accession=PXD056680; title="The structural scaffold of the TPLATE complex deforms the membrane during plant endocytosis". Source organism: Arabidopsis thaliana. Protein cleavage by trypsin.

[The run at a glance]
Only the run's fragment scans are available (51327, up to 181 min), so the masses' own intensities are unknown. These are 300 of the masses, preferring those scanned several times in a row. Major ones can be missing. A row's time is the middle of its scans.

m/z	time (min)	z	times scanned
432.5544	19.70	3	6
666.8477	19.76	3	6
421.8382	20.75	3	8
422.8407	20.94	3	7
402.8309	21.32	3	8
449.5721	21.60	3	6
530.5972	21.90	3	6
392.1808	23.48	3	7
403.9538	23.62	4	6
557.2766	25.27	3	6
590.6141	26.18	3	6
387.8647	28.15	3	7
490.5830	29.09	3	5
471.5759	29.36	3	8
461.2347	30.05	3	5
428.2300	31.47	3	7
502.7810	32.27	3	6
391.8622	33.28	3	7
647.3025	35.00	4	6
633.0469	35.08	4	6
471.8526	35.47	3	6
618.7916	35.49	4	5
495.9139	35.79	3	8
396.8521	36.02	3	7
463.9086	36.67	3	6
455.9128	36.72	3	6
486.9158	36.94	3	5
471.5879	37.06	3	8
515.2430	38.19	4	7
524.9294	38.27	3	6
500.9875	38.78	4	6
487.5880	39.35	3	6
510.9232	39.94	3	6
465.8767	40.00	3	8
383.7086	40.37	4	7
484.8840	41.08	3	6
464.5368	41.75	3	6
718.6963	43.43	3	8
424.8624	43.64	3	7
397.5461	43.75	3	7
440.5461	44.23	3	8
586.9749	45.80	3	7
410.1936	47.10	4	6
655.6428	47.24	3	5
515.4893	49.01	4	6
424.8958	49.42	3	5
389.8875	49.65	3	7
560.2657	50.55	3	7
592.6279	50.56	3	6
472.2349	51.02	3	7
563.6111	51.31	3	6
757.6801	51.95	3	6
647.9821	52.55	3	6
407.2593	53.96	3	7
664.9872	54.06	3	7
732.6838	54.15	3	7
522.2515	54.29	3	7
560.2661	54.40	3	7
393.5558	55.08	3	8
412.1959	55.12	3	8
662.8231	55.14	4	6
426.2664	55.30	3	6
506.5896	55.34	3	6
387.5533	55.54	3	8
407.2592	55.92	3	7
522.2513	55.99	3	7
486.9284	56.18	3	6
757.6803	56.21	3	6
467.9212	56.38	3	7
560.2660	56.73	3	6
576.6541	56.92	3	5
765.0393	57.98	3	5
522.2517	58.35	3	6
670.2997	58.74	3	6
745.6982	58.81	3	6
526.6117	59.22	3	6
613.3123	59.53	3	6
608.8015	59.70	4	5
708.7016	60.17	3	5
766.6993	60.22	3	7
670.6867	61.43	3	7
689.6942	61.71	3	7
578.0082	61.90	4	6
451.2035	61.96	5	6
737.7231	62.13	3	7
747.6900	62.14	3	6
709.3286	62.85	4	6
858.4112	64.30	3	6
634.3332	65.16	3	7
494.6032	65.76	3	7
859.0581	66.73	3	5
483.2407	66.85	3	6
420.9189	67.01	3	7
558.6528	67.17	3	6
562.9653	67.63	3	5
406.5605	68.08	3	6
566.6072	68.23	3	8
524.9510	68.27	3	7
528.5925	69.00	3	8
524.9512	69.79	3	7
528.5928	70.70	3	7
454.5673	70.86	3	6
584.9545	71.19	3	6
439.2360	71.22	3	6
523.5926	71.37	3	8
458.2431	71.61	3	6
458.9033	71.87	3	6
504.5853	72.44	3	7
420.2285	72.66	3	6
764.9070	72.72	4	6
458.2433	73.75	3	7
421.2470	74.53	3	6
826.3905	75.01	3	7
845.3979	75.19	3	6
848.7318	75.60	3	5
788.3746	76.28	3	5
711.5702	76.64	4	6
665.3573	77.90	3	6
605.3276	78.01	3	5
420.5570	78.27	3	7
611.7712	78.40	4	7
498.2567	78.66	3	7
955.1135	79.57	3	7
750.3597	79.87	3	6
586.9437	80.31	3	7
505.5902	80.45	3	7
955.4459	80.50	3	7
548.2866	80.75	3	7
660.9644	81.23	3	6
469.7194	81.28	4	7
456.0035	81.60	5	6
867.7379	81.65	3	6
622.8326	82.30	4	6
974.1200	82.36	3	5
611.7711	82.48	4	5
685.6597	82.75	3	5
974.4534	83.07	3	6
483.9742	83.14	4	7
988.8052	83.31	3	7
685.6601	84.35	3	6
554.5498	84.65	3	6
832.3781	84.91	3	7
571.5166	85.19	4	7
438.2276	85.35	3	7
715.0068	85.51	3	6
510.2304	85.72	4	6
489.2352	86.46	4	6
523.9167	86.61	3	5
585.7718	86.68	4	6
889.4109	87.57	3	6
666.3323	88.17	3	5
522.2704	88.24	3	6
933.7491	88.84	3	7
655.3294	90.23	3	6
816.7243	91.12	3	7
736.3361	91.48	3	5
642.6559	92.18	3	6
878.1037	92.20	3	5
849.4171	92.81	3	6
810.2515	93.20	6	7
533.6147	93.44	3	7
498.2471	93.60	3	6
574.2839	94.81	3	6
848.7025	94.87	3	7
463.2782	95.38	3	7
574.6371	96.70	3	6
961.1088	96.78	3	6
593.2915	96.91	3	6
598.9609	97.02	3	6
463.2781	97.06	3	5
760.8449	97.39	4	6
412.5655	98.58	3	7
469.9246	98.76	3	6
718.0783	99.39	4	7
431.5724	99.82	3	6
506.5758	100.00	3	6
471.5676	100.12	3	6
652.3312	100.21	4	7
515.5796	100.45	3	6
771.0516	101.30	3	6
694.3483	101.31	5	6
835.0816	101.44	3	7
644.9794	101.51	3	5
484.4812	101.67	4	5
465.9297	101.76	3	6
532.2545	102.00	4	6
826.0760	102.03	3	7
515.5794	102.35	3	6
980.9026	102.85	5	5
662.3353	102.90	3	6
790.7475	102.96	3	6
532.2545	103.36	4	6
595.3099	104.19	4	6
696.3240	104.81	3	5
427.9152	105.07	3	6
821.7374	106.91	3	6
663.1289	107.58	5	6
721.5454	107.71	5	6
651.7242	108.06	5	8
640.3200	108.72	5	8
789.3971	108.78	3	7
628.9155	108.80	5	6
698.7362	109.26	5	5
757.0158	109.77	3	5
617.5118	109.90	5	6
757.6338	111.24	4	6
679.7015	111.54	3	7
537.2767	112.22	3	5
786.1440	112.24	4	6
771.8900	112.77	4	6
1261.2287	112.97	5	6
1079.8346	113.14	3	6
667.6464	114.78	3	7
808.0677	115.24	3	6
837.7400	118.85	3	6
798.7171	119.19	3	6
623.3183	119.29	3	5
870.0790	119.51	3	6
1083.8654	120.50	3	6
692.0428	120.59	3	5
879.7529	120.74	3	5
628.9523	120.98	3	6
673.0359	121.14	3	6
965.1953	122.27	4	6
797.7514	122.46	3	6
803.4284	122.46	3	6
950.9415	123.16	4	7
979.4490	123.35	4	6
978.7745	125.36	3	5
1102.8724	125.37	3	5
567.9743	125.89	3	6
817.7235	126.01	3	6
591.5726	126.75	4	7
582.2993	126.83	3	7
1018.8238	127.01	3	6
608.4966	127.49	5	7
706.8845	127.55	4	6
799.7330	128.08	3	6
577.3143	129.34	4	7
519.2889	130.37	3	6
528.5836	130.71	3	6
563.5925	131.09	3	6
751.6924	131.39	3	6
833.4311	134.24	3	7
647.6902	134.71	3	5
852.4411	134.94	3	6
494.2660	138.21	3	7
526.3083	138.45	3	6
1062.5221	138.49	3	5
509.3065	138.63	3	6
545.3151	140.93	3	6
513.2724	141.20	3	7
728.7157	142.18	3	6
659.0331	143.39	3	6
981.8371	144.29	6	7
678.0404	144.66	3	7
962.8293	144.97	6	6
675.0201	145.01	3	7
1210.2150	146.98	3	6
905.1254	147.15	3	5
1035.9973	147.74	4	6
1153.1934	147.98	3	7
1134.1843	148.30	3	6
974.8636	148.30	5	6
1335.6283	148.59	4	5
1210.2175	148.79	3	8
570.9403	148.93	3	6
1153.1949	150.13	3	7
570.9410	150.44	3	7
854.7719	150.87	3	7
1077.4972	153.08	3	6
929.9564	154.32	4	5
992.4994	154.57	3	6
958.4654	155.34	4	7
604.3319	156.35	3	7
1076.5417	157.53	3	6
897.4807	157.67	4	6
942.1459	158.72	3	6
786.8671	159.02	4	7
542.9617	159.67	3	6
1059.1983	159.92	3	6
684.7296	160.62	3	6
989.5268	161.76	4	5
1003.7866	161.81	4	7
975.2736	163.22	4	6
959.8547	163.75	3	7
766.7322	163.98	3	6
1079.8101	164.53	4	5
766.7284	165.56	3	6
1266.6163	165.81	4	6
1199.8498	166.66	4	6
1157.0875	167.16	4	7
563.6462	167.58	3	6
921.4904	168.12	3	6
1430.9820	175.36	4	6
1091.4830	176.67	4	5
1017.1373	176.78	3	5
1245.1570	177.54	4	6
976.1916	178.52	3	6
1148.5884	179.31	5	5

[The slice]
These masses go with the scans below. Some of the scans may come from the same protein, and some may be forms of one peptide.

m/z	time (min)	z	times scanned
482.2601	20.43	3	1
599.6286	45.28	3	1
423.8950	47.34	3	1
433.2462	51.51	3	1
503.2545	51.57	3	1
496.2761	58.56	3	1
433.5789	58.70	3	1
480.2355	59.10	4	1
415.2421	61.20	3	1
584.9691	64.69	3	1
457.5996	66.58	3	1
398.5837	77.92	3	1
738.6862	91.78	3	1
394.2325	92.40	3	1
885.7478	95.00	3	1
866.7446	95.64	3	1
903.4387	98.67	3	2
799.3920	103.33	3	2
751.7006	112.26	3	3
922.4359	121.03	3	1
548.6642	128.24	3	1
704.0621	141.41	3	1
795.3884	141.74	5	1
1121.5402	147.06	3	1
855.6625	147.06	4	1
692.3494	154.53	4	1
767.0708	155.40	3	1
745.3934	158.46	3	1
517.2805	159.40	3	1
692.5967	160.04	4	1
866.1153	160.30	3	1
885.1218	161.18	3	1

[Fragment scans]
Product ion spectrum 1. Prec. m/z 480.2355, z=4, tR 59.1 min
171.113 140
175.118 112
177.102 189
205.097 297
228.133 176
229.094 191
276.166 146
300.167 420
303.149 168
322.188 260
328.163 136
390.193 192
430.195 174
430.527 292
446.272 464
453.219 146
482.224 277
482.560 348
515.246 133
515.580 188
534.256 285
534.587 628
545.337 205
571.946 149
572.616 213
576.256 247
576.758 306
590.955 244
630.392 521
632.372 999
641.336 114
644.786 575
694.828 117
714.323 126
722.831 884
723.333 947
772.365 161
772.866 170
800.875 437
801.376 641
Candidate: FGLGVGVHNEEGRDEFR (almost certain)
Protein: Nitrilase 2 (NIT2, P32962)
Interpreted peaks:
- y12^2 iso1, 723.333
- y12^2, 722.831
- y14^2 iso1, 801.376
- y10^2, 644.786
- y14^2, 800.875
- b3-18, 300.167
- y12^3 iso1, 482.560
- y9^2 iso1, 576.758
- b2, 205.097
- y14^3, 534.256
- y12^3, 482.224
- y2, 322.188
- y9^2, 576.256
- y16^3, 590.955
- y6^2, 390.193
- a2, 177.102
- y13^3 iso1, 515.580
- GLG internal, 228.133
- y10^3, 430.195
- y13^2 iso1, 772.866
- y13^2, 772.365
- y15^3, 571.946
- GL internal, 171.113
- y13^3, 515.246
- y12-17^2, 714.323
- y1, 175.118

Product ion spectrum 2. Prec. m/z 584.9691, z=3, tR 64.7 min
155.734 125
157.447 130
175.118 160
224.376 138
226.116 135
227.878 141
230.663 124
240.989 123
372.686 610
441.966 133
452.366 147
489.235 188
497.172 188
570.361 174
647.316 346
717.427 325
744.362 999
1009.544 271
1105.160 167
Candidate: no confident match

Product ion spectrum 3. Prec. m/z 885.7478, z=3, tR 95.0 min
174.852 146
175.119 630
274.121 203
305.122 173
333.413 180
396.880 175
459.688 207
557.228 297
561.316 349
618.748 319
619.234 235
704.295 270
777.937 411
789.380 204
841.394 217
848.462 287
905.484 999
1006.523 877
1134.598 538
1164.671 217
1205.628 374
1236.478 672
Candidate: TSSSH[Carbamidomethyl]FSTNDDLTAQTGSSLC[Carbamidomethyl]LLR (less likely); else [Carbamidomethyl]-TSSSHFSTNDDLTAQTGSSLC[Carbamidomethyl]LLR (less likely)
Protein: Syndetin (At2g27900, A0A178VVF6), if the peptide is right
Interpreted peaks for the leading candidate:
- y8, 905.484
- y9, 1006.523
- b11, 1236.478
- y1, 175.119
- y10, 1134.598
- y11, 1205.628
- y4, 561.316
- b11^2, 618.748
- b5, 557.228
- y7, 848.462
- b6, 704.295
- LC[Carbamidomethyl] internal, 274.121

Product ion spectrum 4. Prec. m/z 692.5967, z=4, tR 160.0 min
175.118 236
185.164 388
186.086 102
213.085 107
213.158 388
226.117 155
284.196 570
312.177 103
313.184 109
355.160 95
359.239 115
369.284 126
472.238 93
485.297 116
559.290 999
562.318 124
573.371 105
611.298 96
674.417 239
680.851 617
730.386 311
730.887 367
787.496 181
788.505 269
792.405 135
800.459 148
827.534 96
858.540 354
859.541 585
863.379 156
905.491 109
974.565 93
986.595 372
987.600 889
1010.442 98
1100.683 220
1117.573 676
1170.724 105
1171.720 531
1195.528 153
Candidate: N[Deamidated]GSLVEDFFGQLVGSVPDLTEHLHR (highly likely)
Protein: Syndetin (At2g27900, A0A178VVF6)
Interpreted peaks:
- y9^2, 559.290
- y9, 1117.573
- y12^2, 680.851
- y13^2 iso1, 730.887
- y13^2, 730.386
- y1, 175.118
- b8, 863.379
- b11, 1195.528
- y6, 792.405
- y4, 562.318
- y7, 905.491
- y2, 312.177
- b9, 1010.442
- b4-18, 355.160
- b5, 472.238

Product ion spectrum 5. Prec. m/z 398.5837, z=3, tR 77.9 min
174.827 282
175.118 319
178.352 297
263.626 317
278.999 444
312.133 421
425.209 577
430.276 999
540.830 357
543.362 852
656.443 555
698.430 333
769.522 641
Candidate: LSSHLLLGVVR (almost certain)
Protein: Sister chromatid cohesion 1 protein 4 (SYN4, Q8W1Y0)
Interpreted peaks:
- y4, 430.276
- y5, 543.362
- y7, 769.522
- b4, 425.209
- y6, 656.443
- y10^2, 540.830
- y1, 175.118

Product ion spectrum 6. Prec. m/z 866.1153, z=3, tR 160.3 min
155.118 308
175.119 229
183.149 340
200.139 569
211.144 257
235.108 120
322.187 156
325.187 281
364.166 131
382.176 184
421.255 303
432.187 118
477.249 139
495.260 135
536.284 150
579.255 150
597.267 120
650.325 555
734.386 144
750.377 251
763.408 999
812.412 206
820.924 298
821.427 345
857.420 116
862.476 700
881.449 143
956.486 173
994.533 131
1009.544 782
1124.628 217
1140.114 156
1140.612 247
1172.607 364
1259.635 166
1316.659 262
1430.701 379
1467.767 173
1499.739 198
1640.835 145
Candidate: FSQSFFLVPLNGSYFVLNDVFR (almost certain)
Protein: At1g13730 (At1g13730, Q9LMX6)
Interpreted peaks:
- y6, 763.408
- y8, 1009.544
- y7, 862.476
- y5, 650.325
- y12, 1430.701
- y9, 1172.607
- y14^2 iso1, 821.427
- PL-28 internal, 183.149
- y3, 421.255
- y14^2, 820.924
- PLN internal, 325.187
- y11, 1316.659
- PL internal, 211.144
- y1, 175.119
- y14-17^2, 812.412
- SFF internal, 382.176
- b8, 956.486
- y10, 1259.635
- y2, 322.187
- b5-18, 579.255
- y4, 536.284
- y14, 1640.835
- SFFL internal, 495.260
- SFF-18 internal, 364.166
- b2, 235.108
- b5, 597.267
- b4-18, 432.187
- b7, 857.420

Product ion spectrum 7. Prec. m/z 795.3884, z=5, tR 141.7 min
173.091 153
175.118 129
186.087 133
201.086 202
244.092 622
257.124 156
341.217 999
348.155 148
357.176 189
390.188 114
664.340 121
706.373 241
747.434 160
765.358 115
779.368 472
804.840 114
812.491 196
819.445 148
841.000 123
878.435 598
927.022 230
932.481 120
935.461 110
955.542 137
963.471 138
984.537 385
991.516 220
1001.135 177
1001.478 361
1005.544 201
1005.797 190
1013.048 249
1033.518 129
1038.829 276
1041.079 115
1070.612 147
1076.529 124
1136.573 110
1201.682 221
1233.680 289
Candidate: AEFAAANAIIDSLC[Carbamidomethyl]QHLQAVGDHNEYESVIGSIHHR (highly likely)
Protein: F10B6.11 (Q9LQV9)
Interpreted peaks:
- y18-18^2, 1001.478
- y27^3, 1038.829
- y6, 706.373
- b2, 201.086
- y26^3, 1001.135
- AAN internal, 257.124
- a2, 173.091
- b3, 348.155
- y1, 175.118
- y28^3, 1076.529

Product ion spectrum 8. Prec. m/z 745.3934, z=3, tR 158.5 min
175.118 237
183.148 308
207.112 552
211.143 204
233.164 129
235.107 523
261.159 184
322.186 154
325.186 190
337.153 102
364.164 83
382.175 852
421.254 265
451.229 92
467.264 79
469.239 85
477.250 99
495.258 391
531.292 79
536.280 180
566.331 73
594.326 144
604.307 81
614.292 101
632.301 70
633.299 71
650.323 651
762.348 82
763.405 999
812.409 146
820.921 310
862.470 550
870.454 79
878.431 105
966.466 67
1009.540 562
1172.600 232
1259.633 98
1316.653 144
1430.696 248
Relative to scan 6, this peptide measures about 362.17 Da lighter. The peaks in common include scan 6's y6, y7, y8, y9, y10, y11, y12 and y14^2. Moved by the same mass: that scan's b5 to 235.107 (b2 here), b7 to 495.258 (b4 here), b8 to 594.326 (b5 here).
Candidate: SFFLVPLNGSYFVLNDVFR (almost certain)
Protein: At1g13730 (At1g13730, Q9LMX6)
Interpreted peaks:
- y6, 763.405
- b3, 382.175
- y5, 650.323
- y8, 1009.540
- a2, 207.112
- y7, 862.470
- b2, 235.107
- b4, 495.258
- y14^2, 820.921
- PL-28 internal, 183.148
- y3, 421.254
- y12, 1430.696
- y1, 175.118
- y9, 1172.600
- PL internal, 211.143
- PLN internal, 325.186
- FL internal, 261.159
- y4, 536.280
- y2, 322.186
- y14-17^2, 812.409
- y11, 1316.653
- b5, 594.326
- FL-28 internal, 233.164
- b4-18, 477.250
- y10, 1259.633
- PLNGS internal, 469.239
- b3-18, 364.164
- a4, 467.264
- y15^2, 870.454
- a5, 566.331
- y5-17, 633.299
- PLNGSY internal, 632.301

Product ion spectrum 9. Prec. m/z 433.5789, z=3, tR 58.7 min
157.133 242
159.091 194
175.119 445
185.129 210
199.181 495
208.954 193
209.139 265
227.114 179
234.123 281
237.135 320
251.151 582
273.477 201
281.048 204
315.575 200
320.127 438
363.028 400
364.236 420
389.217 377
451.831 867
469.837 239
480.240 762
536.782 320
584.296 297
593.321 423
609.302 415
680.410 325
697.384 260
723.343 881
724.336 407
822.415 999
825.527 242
Candidate: ILLHVNGYVDR (almost certain)
Protein: Syndetin (At2g27900, A0A178VVF6)
Interpreted peaks:
- y7, 822.415
- y6, 723.343
- y8^2, 480.240
- LH internal, 251.151
- a2, 199.181
- y1, 175.119
- y10^2, 593.321
- LLH internal, 364.236
- y5, 609.302
- y3, 389.217
- y9^2, 536.782
- HV internal, 237.135
- HV-28 internal, 209.139

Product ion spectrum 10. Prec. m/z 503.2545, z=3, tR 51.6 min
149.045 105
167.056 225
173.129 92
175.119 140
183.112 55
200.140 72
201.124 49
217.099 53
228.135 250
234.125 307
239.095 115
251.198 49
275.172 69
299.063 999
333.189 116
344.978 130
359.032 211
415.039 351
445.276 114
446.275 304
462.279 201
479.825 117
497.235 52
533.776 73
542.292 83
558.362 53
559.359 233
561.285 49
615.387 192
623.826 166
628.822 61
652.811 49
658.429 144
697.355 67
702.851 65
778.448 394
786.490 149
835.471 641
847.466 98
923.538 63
Candidate: NFYC[Carbamidomethyl]HQVILASR (almost certain)
Protein: BTB/POZ domain-containing protein At2g04740 (At2g04740, Q9SJ85)
Interpreted peaks:
- a2, 234.125
- y4, 446.275
- y5, 559.359
- y8^2, 462.279
- y10^2, 623.826
- y7, 786.490
- y6, 658.429
- y1, 175.119
- y3, 333.189
- y9^2, 542.292
- y9-17^2, 533.776
- y11^2, 697.355
- y8, 923.538

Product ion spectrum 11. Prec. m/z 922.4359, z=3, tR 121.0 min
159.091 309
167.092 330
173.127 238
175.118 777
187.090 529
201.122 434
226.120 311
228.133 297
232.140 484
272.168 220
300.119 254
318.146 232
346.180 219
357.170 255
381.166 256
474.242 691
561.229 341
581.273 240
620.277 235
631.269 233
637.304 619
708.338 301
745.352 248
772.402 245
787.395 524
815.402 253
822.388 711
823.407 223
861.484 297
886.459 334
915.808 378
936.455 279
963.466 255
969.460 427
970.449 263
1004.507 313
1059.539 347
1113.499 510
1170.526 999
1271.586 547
Candidate: GAYPGYAGDLLVDTTTGGSFNAYGANGR (highly likely)
Protein: Protein EXORDIUM (EXO, Q9ZPE7)
Interpreted peaks:
- y12, 1170.526
- y1, 175.118
- y8, 822.388
- y5, 474.242
- y6, 637.304
- y13, 1271.586
- y11, 1113.499
- y2, 232.140
- y9, 969.460
- PGYAGD internal, 561.229
- y7, 708.338
- y6-17, 620.277
- YPG internal, 318.146
- y3, 346.180

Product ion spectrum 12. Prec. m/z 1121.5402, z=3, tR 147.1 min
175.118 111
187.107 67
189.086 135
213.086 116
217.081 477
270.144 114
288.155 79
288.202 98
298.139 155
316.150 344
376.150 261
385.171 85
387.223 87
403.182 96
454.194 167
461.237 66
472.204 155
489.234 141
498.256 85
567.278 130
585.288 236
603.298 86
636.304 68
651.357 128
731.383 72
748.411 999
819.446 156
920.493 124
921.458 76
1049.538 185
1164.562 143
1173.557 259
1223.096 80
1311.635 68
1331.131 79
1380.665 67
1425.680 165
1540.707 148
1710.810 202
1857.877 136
Candidate: SEVSSIVSEVPDYLFGLDNFDETAPPHELR (almost certain)
Protein: AT4g05150/C17L7_70 (At4g05150, Q940N7)
Interpreted peaks:
- y6, 748.411
- b2, 217.081
- b3, 316.150
- PDY internal, 376.150
- y20^2, 1173.557
- b6-18, 585.288
- y15, 1710.810
- y9, 1049.538
- y12, 1425.680
- y7, 819.446
- b5-18, 472.204
- b3-18, 298.139
- y13, 1540.707
- y10, 1164.562
- PDYL internal, 489.234
- y16, 1857.877
- a2, 189.086
- y5, 651.357
- y8, 920.493
- PD internal, 213.086
- TAP internal, 270.144
- y1, 175.118
- y2, 288.202
- b4, 403.182
- VSSI internal, 387.223
- b6, 603.298
- b4-18, 385.171
- y21^2, 1223.096
- y23^2, 1331.131
- a3, 288.155
- y6-17, 731.383
- PDYLF internal, 636.304
- y11, 1311.635
- VS internal, 187.107
- y24^2, 1380.665

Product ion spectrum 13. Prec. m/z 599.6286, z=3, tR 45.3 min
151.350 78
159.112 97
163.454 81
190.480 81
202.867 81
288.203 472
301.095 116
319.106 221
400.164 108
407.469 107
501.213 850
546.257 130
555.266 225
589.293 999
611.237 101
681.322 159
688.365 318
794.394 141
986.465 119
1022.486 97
Candidate: IQAHAC[Carbamidomethyl]IGGNSVGEDIR (highly likely)
Protein: Eukaryotic initiation factor 4A-III homolog (EIF4A3, Q94A52)
Interpreted peaks:
- y5, 589.293
- y2, 288.203
- y6, 688.365
- b11^2, 555.266
- b6, 681.322
- b7, 794.394
- b11-18^2, 546.257
- y10-17, 986.465
- b10, 1022.486

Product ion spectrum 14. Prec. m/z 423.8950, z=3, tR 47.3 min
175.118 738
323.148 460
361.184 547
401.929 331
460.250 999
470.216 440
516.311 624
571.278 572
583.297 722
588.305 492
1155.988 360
Candidate: ANHFLVQVADR (almost certain)
Protein: Protein argonaute 5 (AGO5, Q9SJK3)
Interpreted peaks:
- y4, 460.250
- y1, 175.118
- b5, 583.297
- y5-17, 571.278
- y3, 361.184
- y5, 588.305
- b3, 323.148
- b4, 470.216

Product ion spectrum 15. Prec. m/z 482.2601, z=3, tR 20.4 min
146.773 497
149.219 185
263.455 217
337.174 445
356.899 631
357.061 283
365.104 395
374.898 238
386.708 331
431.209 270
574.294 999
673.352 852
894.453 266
Candidate: LEHGVHVVSGTPGR (about even)
Protein: Eukaryotic initiation factor 4A-III homolog (EIF4A3, Q94A52), if the peptide is right
Interpreted peaks:
- y6, 574.294
- b6, 673.352
- b6^2, 337.174
- b7^2, 386.708

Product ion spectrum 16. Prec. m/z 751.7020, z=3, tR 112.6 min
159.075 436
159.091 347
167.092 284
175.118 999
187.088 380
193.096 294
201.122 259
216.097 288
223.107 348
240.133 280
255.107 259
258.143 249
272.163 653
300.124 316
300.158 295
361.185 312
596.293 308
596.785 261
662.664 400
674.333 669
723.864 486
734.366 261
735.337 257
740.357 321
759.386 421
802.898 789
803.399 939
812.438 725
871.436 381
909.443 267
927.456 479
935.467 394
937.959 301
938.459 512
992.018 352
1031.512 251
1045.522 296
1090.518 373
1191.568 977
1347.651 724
Candidate: none found

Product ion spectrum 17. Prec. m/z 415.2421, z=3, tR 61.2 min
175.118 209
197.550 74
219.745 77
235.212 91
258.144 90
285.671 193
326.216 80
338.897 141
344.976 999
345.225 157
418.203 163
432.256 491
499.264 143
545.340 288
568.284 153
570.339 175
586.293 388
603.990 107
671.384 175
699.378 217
Candidate: [Carbamidomethyl]-RVDASILSAVR (more likely than not); else RVD[Carbamidomethyl]ASILSAVR (less likely)
Protein: Vacuolar protein sorting-associated protein 53 A (VPS53, Q0WQF4), if the peptide is right
Interpreted peaks for the leading candidate:
- y4, 432.256
- b5, 586.293
- y5, 545.340
- b6, 699.378
- y1, 175.118
- a6, 671.384
- y3, 345.225
- b5-18, 568.284
- b4, 499.264
- SAV internal, 258.144

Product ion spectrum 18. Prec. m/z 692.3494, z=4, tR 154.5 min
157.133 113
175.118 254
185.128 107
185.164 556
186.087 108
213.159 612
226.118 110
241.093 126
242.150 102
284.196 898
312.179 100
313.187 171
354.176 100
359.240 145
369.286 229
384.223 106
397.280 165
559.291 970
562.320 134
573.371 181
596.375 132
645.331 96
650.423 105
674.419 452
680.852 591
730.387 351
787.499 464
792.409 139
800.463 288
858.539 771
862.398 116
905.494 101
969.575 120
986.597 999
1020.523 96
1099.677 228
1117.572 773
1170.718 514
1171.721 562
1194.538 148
Relative to scan 4, the neutral mass is about 0.99 Da lighter. The peaks in common include that scan's y2, y4, y6, y7, y9, y9^2, y12^2 and y13^2. Moved by the same mass: scan 4's b8 to 862.398, b11 to 1194.538.
Candidate: NGSLVEDFFGQLVGSVPDLTEHLHR (highly likely)
Protein: Syndetin (At2g27900, A0A178VVF6)
Interpreted peaks:
- y9^2, 559.291
- y9, 1117.572
- y12^2, 680.852
- y13^2, 730.387
- y1, 175.118
- b11, 1194.538
- y6, 792.409
- y4, 562.320
- b3-18, 241.093
- b8, 862.398
- y7, 905.494
- y2, 312.179
- b4-18, 354.176
- y8, 1020.523

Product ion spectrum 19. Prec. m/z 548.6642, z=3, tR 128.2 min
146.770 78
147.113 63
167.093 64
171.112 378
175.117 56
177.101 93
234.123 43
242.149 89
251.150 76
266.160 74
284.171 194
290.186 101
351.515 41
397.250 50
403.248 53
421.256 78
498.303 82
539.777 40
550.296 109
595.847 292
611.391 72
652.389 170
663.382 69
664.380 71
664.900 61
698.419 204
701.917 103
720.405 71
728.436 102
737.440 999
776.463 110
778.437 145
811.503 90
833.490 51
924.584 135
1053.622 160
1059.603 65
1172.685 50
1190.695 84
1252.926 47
Candidate: AVAVLHELLSLTIHK (almost certain)
Protein: AT3g58520/F14P22_110 (At3g58520, Q940L8)
Interpreted peaks:
- y13^2, 737.440
- b2, 171.112
- y10^2, 595.847
- y6, 698.419
- y2, 284.171
- y11^2, 652.389
- y9, 1053.622
- y8, 924.584
- y12^2, 701.917
- y13-18^2, 728.436
- y7, 811.503
- b3, 242.149
- y10, 1190.695
- y4, 498.303
- AVLH internal, 421.256
- LH internal, 251.150
- y2-18, 266.160
- y5, 611.391
- b7, 720.405
- y1, 147.113
- b8, 833.490
- y3, 397.250
- y10-18, 1172.685

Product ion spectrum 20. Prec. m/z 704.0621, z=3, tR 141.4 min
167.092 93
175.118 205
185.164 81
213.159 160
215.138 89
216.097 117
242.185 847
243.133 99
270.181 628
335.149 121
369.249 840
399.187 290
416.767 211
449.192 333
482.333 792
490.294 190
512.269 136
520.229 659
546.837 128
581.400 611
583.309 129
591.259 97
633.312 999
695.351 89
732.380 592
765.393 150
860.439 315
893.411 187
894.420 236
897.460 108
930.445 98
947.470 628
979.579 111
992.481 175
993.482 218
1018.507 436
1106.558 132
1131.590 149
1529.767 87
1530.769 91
Candidate: [Carbamidomethyl]-VIVLVPTAELASQVLANC[Carbamidomethyl]R (about even)
Protein: DEAD-box ATP-dependent RNA helicase 50 (RH50, Q8GUG7), if the peptide is right
Interpreted peaks:
- y5, 633.312
- a2, 242.185
- b3, 369.249
- b4, 482.333
- y4, 520.229
- b2, 270.181
- y8, 947.470
- b5, 581.400
- y6, 732.380
- y9, 1018.507
- y3, 449.192
- y7, 860.439
- PTAE internal, 399.187
- y1, 175.118
- IV internal, 213.159
- y14^2, 765.393
- y10, 1131.590
- PTAEL internal, 512.269
- PTAELA internal, 583.309
- y2, 335.149
- SQ internal, 216.097
- b9, 979.579
- EL internal, 243.133
- y8-17, 930.445
- y14 iso1, 1530.769
- EL-28 internal, 215.138
- y14, 1529.767
- IV-28 internal, 185.164

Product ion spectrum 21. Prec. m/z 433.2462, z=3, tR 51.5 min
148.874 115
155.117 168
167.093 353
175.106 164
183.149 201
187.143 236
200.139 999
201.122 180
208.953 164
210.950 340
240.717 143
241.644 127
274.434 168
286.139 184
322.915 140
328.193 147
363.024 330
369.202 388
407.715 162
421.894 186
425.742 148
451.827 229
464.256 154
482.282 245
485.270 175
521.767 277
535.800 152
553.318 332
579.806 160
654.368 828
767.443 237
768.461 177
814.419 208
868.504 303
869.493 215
Candidate: NITTTITALH[Carbamidomethyl]R (more likely than not)
Protein: Vacuolar protein sorting-associated protein 53 A (VPS53, Q0WQF4), if the peptide is right
Interpreted peaks:
- a2, 200.139
- y5, 654.368
- y2, 369.202
- y4, 553.318
- y7, 868.504
- y3, 482.282
- y6, 767.443
- y8^2, 485.270
- y9^2, 535.800
- y7-18^2, 425.742
- y3^2, 241.644

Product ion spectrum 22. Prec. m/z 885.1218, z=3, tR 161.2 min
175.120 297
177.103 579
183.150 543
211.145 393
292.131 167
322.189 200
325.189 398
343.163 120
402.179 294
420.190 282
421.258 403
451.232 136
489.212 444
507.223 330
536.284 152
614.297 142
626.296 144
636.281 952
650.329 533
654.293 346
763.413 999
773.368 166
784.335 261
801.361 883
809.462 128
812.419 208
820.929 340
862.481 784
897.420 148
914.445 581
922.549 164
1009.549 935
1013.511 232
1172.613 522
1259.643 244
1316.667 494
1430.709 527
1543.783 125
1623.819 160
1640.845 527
Compared with scan 6, this peptide measures about 57.02 Da heavier. Recurring here: scan 6's y7, y8, y9, y10, y11, y12, y14 and y14^2. Shifted by that mass: scan 6's b2 to 292.131, b5 to 654.293, b7 to 914.445, b8 to 1013.511.
Candidate: [Carbamidomethyl]-FSQSFFLVPLNGSYFVLNDVFR (about even)
Protein: At1g13730 (At1g13730, Q9LMX6), if the peptide is right
Interpreted peaks:
- y6, 763.413
- b5-18, 636.281
- y8, 1009.549
- b6, 801.361
- y7, 862.481
- b7, 914.445
- a1, 177.103
- PL-28 internal, 183.150
- y5, 650.329
- y12, 1430.709
- y14, 1640.845
- y9, 1172.613
- y11, 1316.667
- b4-18, 489.212
- y3, 421.258
- PLN internal, 325.189
- PL internal, 211.145
- b5, 654.293
- y14^2, 820.929
- b4, 507.223
- y1, 175.120
- b3-18, 402.179
- b3, 420.190
- b6-17, 784.335
- y10, 1259.643
- b8, 1013.511
- y14-17^2, 812.419
- y2, 322.189
- b2, 292.131
- a6, 773.368
- y14-17, 1623.819
- y4, 536.284
- b7-17, 897.420
- a5, 626.296
- y13, 1543.783
- LND internal, 343.163

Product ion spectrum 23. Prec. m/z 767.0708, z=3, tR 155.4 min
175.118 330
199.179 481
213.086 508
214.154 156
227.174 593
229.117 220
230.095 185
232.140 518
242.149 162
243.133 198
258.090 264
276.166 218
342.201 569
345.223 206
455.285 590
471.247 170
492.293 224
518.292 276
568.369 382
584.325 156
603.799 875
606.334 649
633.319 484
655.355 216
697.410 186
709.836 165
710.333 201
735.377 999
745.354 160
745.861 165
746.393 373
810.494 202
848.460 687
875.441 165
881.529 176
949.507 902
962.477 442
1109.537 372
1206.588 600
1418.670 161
Candidate: LLLDLLEAPDPC[Carbamidomethyl]TLENFLGR (almost certain)
Protein: Sucrose synthase (C24_LOCUS14519, A0A5S9XHE2)
Interpreted peaks:
- y6, 735.377
- y8, 949.507
- y10^2, 603.799
- y7, 848.460
- y5, 606.334
- y10, 1206.588
- b2, 227.174
- b4, 455.285
- LLD internal, 342.201
- y2, 232.140
- PD internal, 213.086
- a2, 199.179
- b5, 568.369
- y9, 1109.537
- y1, 175.118
- PC[Carbamidomethyl] internal, 258.090
- y4, 492.293
- LD internal, 229.117
- y3, 345.223
- b7, 810.494
- y12^2 iso1, 710.333
- LE internal, 243.133
- PC[Carbamidomethyl]-28 internal, 230.095
- b8, 881.529
- DLLE internal, 471.247
- y13^2 iso1, 745.861
- y12^2, 709.836
- y12, 1418.670
- y13^2, 745.354

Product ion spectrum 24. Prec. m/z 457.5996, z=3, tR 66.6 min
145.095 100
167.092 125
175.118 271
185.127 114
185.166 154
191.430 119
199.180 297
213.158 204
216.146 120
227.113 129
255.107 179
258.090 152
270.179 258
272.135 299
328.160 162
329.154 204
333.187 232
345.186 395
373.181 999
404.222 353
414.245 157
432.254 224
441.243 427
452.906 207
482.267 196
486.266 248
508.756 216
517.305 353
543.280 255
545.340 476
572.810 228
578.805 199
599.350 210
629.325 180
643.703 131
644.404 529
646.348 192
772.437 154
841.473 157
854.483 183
Candidate: LIKPC[Carbamidomethyl]LELAASR (almost certain)
Protein: Transcriptional regulator of RNA polII, SAGA, subunit (A0MFR8)
Interpreted peaks:
- y5, 517.305
- y4, 404.222
- a2, 199.180
- y1, 175.118
- y3, 333.187
- y10^2, 572.810
- y9^2, 508.756
- y6, 646.348
- b7, 854.483
- y6-17, 629.325

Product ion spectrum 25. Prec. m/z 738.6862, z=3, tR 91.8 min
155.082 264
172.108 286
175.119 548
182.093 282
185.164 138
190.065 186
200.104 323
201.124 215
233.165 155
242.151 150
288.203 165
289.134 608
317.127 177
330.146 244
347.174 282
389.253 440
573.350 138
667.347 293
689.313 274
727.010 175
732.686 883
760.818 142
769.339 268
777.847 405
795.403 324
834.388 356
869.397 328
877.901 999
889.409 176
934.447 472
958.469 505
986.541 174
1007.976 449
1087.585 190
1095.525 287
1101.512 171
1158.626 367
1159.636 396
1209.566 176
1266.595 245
Candidate: QAFLSLC[Carbamidomethyl]QGNHYQYDTLR (almost certain)
Protein: Histone acetyltransferase HAC1 (HAC1, Q9C5X9) (or a close relative)
Interpreted peaks:
- y14^2, 877.901
- precursor-18^3, 732.686
- y1, 175.119
- y7, 958.469
- y15^2, 934.447
- y16^2, 1007.976
- y3, 389.253
- y12^2, 777.847
- y13^2, 834.388
- y14-17^2, 869.397
- y6, 795.403
- b2, 200.104
- y5, 667.347
- y8, 1095.525
- a2, 172.108
- b3, 347.174
- b2-18, 182.093
- y11-17^2, 689.313
- y12-17^2, 769.339
- y10, 1266.595
- b3-17, 330.146
- LS internal, 201.124
- y9, 1209.566
- b10-18, 1101.512
- y2, 288.203

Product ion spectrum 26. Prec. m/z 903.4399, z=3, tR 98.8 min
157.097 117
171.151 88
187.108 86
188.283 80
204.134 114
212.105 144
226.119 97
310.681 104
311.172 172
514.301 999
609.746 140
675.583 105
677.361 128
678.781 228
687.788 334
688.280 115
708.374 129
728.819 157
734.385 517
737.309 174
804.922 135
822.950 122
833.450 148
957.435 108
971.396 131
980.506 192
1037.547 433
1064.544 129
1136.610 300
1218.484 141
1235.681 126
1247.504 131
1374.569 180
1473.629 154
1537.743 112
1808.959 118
Candidate: GVSATSTESHC[Carbamidomethyl]EQVVVGFVGYPNVGK (highly likely)
Protein: GTPase LSG1-1 (LSG1-1, Q9SHS8)
Interpreted peaks:
- y5, 514.301
- y7, 734.385
- y10, 1037.547
- b13^2, 687.788
- y11, 1136.610
- b13-18^2, 678.781
- y9, 980.506
- b13, 1374.569
- b14^2, 737.309
- PNV internal, 311.172
- b14, 1473.629
- y8, 833.450
- PN internal, 212.105
- y6, 677.361
- y12, 1235.681
- b2, 157.097
- y2, 204.134
- b10, 957.435
- b3-18, 226.119
- y2-17, 187.108

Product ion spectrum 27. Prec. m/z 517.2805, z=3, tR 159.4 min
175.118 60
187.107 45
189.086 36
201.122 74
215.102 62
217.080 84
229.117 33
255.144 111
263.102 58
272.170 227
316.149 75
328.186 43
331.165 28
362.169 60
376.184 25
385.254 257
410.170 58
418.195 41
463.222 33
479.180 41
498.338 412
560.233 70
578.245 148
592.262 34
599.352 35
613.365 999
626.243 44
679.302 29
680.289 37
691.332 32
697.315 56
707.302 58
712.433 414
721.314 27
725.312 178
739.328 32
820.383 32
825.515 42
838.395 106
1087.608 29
Candidate: TDVFDFLVDIIPR (almost certain)
Protein: Nuclear transcription factor Y subunit C-2 (NFYC2, Q8LCG7)
Interpreted peaks:
- y5, 613.365
- y6, 712.433
- y4, 498.338
- y3, 385.254
- y2, 272.170
- b6, 725.312
- b5, 578.245
- y2-17, 255.144
- b7, 838.395
- b2, 217.080
- b3, 316.149
- DI-28 internal, 201.122
- b5-18, 560.233
- DV internal, 215.102
- DVF internal, 362.169
- y1, 175.118
- FDF internal, 410.170
- FD internal, 263.102
- b6-18, 707.302
- a6, 697.315
- DV-28 internal, 187.107
- LVD internal, 328.186
- y7, 825.515
- a2, 189.086
- DI internal, 229.117
- b4, 463.222
- b7-18, 820.383
- y9, 1087.608
- DFL internal, 376.184

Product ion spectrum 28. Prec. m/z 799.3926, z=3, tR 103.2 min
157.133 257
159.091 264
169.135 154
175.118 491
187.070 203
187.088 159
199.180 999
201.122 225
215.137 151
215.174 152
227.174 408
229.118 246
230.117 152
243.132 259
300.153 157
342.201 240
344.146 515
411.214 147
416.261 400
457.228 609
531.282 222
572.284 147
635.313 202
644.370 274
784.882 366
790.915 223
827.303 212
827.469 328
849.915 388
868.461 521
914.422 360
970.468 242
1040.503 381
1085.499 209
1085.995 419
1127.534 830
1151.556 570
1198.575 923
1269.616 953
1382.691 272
Candidate: LLDDLEEGEIAASGDSHIDLQR (almost certain)
Protein: ATP-dependent helicase BRM (BRM, Q6EVK6)
Interpreted peaks:
- a2, 199.180
- b12, 1269.616
- b11, 1198.575
- b10, 1127.534
- b4, 457.228
- y7, 868.461
- LDD internal, 344.146
- y1, 175.118
- y20^2 iso1, 1085.995
- b2, 227.174
- y3, 416.261
- y9, 1040.503
- y15^2, 784.882
- y5, 644.370
- y13, 1382.691
- LE internal, 243.132
- LD internal, 229.118
- y18^2, 970.468
- b3, 342.201
- LD-28 internal, 201.122
- y4, 531.282
- y20^2, 1085.499
- EG internal, 187.070
- y12^2, 635.313
- GEI internal, 300.153
- LE-28 internal, 215.137

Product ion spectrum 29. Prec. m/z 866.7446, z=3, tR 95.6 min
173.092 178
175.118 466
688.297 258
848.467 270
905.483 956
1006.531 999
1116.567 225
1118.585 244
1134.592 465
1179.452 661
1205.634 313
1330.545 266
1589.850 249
Candidate: TSSSHFSTNDDLTAQTGSSLC[Carbamidomethyl]LLR (highly likely)
Protein: Syndetin (At2g27900, A0A178VVF6)
Interpreted peaks:
- y9, 1006.531
- y8, 905.483
- b11, 1179.452
- y1, 175.118
- y10, 1134.592
- y11, 1205.634
- y7, 848.467
- b13-18^2, 688.297
- y10-18, 1116.567
- TA internal, 173.092

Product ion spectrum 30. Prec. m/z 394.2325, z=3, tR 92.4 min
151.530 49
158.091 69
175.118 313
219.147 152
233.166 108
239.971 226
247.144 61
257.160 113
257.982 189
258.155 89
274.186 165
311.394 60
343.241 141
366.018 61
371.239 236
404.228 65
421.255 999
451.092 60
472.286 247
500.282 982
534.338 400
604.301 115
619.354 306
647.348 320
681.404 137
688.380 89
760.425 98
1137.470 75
Candidate: RTIEFLFVR (almost certain)
Protein: Sm-like protein LSM3B (LSM3B, Q9C6K5)
Interpreted peaks:
- y3, 421.255
- b4, 500.282
- y4, 534.338
- b5, 647.348
- y1, 175.118
- a5, 619.354
- a4, 472.286
- b3, 371.239
- y2, 274.186
- FV-28 internal, 219.147
- a3, 343.241
- y5, 681.404
- y2-17, 257.160
- b6, 760.425
- b2, 258.155
- y1-17, 158.091
- y3-17, 404.228
- FV internal, 247.144

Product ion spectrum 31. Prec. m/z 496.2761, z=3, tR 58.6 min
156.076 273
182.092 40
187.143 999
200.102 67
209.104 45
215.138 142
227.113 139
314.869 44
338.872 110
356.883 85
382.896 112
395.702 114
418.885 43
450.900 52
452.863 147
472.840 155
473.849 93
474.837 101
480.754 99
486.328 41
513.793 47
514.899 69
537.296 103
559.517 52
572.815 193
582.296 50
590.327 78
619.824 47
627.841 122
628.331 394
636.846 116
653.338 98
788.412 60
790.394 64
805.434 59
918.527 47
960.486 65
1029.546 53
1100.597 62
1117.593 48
Candidate: TIQAIGLHANIQAH (almost certain)
Protein: Eukaryotic initiation factor 4A-III homolog (EIF4A3, Q94A52)
Interpreted peaks:
- a2, 187.143
- y12-17^2, 628.331
- y1, 156.076
- y11^2, 572.815
- b2, 215.138
- y2, 227.113
- y12^2, 636.846
- y7^2, 395.702
- y10^2, 537.296
- y9^2, 480.754
- y6, 653.338
- QA internal, 200.102
- y7, 790.394
- y5, 582.296
- y2-18, 209.104

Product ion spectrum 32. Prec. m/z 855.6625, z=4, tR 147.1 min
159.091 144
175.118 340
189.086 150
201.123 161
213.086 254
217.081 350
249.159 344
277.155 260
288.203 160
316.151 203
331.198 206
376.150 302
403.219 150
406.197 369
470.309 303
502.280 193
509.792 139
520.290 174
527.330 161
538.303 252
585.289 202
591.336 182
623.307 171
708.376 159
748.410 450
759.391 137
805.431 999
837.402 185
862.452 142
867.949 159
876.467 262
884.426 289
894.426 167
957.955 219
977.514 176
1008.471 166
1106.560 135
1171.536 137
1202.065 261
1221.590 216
Candidate: SEVSSIVSEVPDYLFGLDNFDETAPPH[Carbamidomethyl]ELR (less likely); else SEVSSIVSEVPDYLFGLDNFDETAPPHE[Carbamidomethyl]LR (less likely)
Protein: AT4g05150/C17L7_70 (At4g05150, Q940N7), if the peptide is right
Interpreted peaks for the leading candidate:
- y6, 805.431
- b2, 217.081
- YL-28 internal, 249.159
- y1, 175.118
- PDY internal, 376.150
- y15^2, 884.426
- y7, 876.467
- y20^2, 1202.065
- YL internal, 277.155
- PD internal, 213.086
- y16^2, 957.955
- y10, 1221.590
- b3, 316.151
- b6-18, 585.289
- y8, 977.514
- SI internal, 201.123
- y2, 288.203
- y5, 708.376
- a2, 189.086
- y6^2, 403.219
- y9, 1106.560

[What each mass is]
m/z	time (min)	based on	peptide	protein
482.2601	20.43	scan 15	LEHGVHVVSGTPGR (uncertain)	EIF4A3, if the peptide is right
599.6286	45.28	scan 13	IQAHAC[Carbamidomethyl]IGGNSVGEDIR	EIF4A3
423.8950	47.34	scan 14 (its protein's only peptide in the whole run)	ANHFLVQVADR	AGO5 (rests on one peptide)
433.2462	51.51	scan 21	NITTTITALH[Carbamidomethyl]R (uncertain)	VPS53, if the peptide is right
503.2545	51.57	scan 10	NFYC[Carbamidomethyl]HQVILASR	At2g04740
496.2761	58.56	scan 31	TIQAIGLHANIQAH	EIF4A3
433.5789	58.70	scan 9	ILLHVNGYVDR	Syndetin (A0A178VVF6)
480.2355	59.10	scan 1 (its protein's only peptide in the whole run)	FGLGVGVHNEEGRDEFR	NIT2 (rests on one peptide)
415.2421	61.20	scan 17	[Carbamidomethyl]-RVDASILSAVR (uncertain)	VPS53, if the peptide is right
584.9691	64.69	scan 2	unknown	-
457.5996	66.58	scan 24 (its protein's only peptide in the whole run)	LIKPC[Carbamidomethyl]LELAASR	Transcriptional regulator of RNA polII, SAGA, subunit (A0MFR8) (rests on one peptide)
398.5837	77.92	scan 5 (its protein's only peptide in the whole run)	LSSHLLLGVVR	SYN4 (rests on one peptide)
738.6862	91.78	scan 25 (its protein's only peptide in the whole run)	QAFLSLC[Carbamidomethyl]QGNHYQYDTLR	HAC1 (or a close relative) (rests on one peptide)
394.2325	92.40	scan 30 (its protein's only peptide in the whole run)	RTIEFLFVR	LSM3B (rests on one peptide)
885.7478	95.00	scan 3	TSSSH[Carbamidomethyl]FSTNDDLTAQTGSSLC[Carbamidomethyl]LLR (only a guess)	Syndetin (A0A178VVF6), if the peptide is right
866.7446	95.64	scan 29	TSSSHFSTNDDLTAQTGSSLC[Carbamidomethyl]LLR	Syndetin (A0A178VVF6)
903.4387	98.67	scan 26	GVSATSTESHC[Carbamidomethyl]EQVVVGFVGYPNVGK	LSG1-1
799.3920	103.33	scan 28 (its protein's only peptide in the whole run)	LLDDLEEGEIAASGDSHIDLQR	BRM (rests on one peptide)
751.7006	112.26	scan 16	unknown	-
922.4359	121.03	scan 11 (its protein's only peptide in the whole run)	GAYPGYAGDLLVDTTTGGSFNAYGANGR	EXO (rests on one peptide)
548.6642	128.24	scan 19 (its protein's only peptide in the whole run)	AVAVLHELLSLTIHK	AT3g58520/F14P22_110 (Q940L8) (rests on one peptide)
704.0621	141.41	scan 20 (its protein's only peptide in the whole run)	[Carbamidomethyl]-VIVLVPTAELASQVLANC[Carbamidomethyl]R (uncertain)	RH50, if the peptide is right (rests on one peptide)
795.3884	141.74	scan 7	AEFAAANAIIDSLC[Carbamidomethyl]QHLQAVGDHNEYESVIGSIHHR	F10B6.11 (Q9LQV9)
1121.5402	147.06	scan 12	SEVSSIVSEVPDYLFGLDNFDETAPPHELR	AT4g05150/C17L7_70 (Q940N7)
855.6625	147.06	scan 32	SEVSSIVSEVPDYLFGLDNFDETAPPH[Carbamidomethyl]ELR (only a guess)	AT4g05150/C17L7_70 (Q940N7), if the peptide is right
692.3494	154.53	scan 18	NGSLVEDFFGQLVGSVPDLTEHLHR	Syndetin (A0A178VVF6)
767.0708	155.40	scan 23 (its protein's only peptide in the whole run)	LLLDLLEAPDPC[Carbamidomethyl]TLENFLGR	Sucrose synthase (A0A5S9XHE2) (rests on one peptide)
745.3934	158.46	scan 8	SFFLVPLNGSYFVLNDVFR	At1g13730 (Q9LMX6)
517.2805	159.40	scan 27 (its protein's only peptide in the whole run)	TDVFDFLVDIIPR	NFYC2 (rests on one peptide)
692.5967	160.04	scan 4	N[Deamidated]GSLVEDFFGQLVGSVPDLTEHLHR	Syndetin (A0A178VVF6)
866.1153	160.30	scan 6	FSQSFFLVPLNGSYFVLNDVFR	At1g13730 (Q9LMX6)
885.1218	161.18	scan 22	[Carbamidomethyl]-FSQSFFLVPLNGSYFVLNDVFR (uncertain)	At1g13730 (Q9LMX6), if the peptide is right

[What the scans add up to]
- Scans 4, 9, 18 and 29: 3 peptides of Syndetin (At2g27900, A0A178VVF6). These scans cover residues 753-776, 924-948 and 953-963 of its 1124 residues. Scan 3 may belong here too.
- Scans 6 and 8: 2 peptides of At1g13730 (At1g13730, Q9LMX6). These scans cover residues 109-130 of its 428 residues. Scan 22 may belong here too.
- Scans 13 and 31: 2 peptides of Eukaryotic initiation factor 4A-III homolog (EIF4A3, Q94A52). These scans cover residues 122-148 of its 408 residues. Scan 15 may belong here too.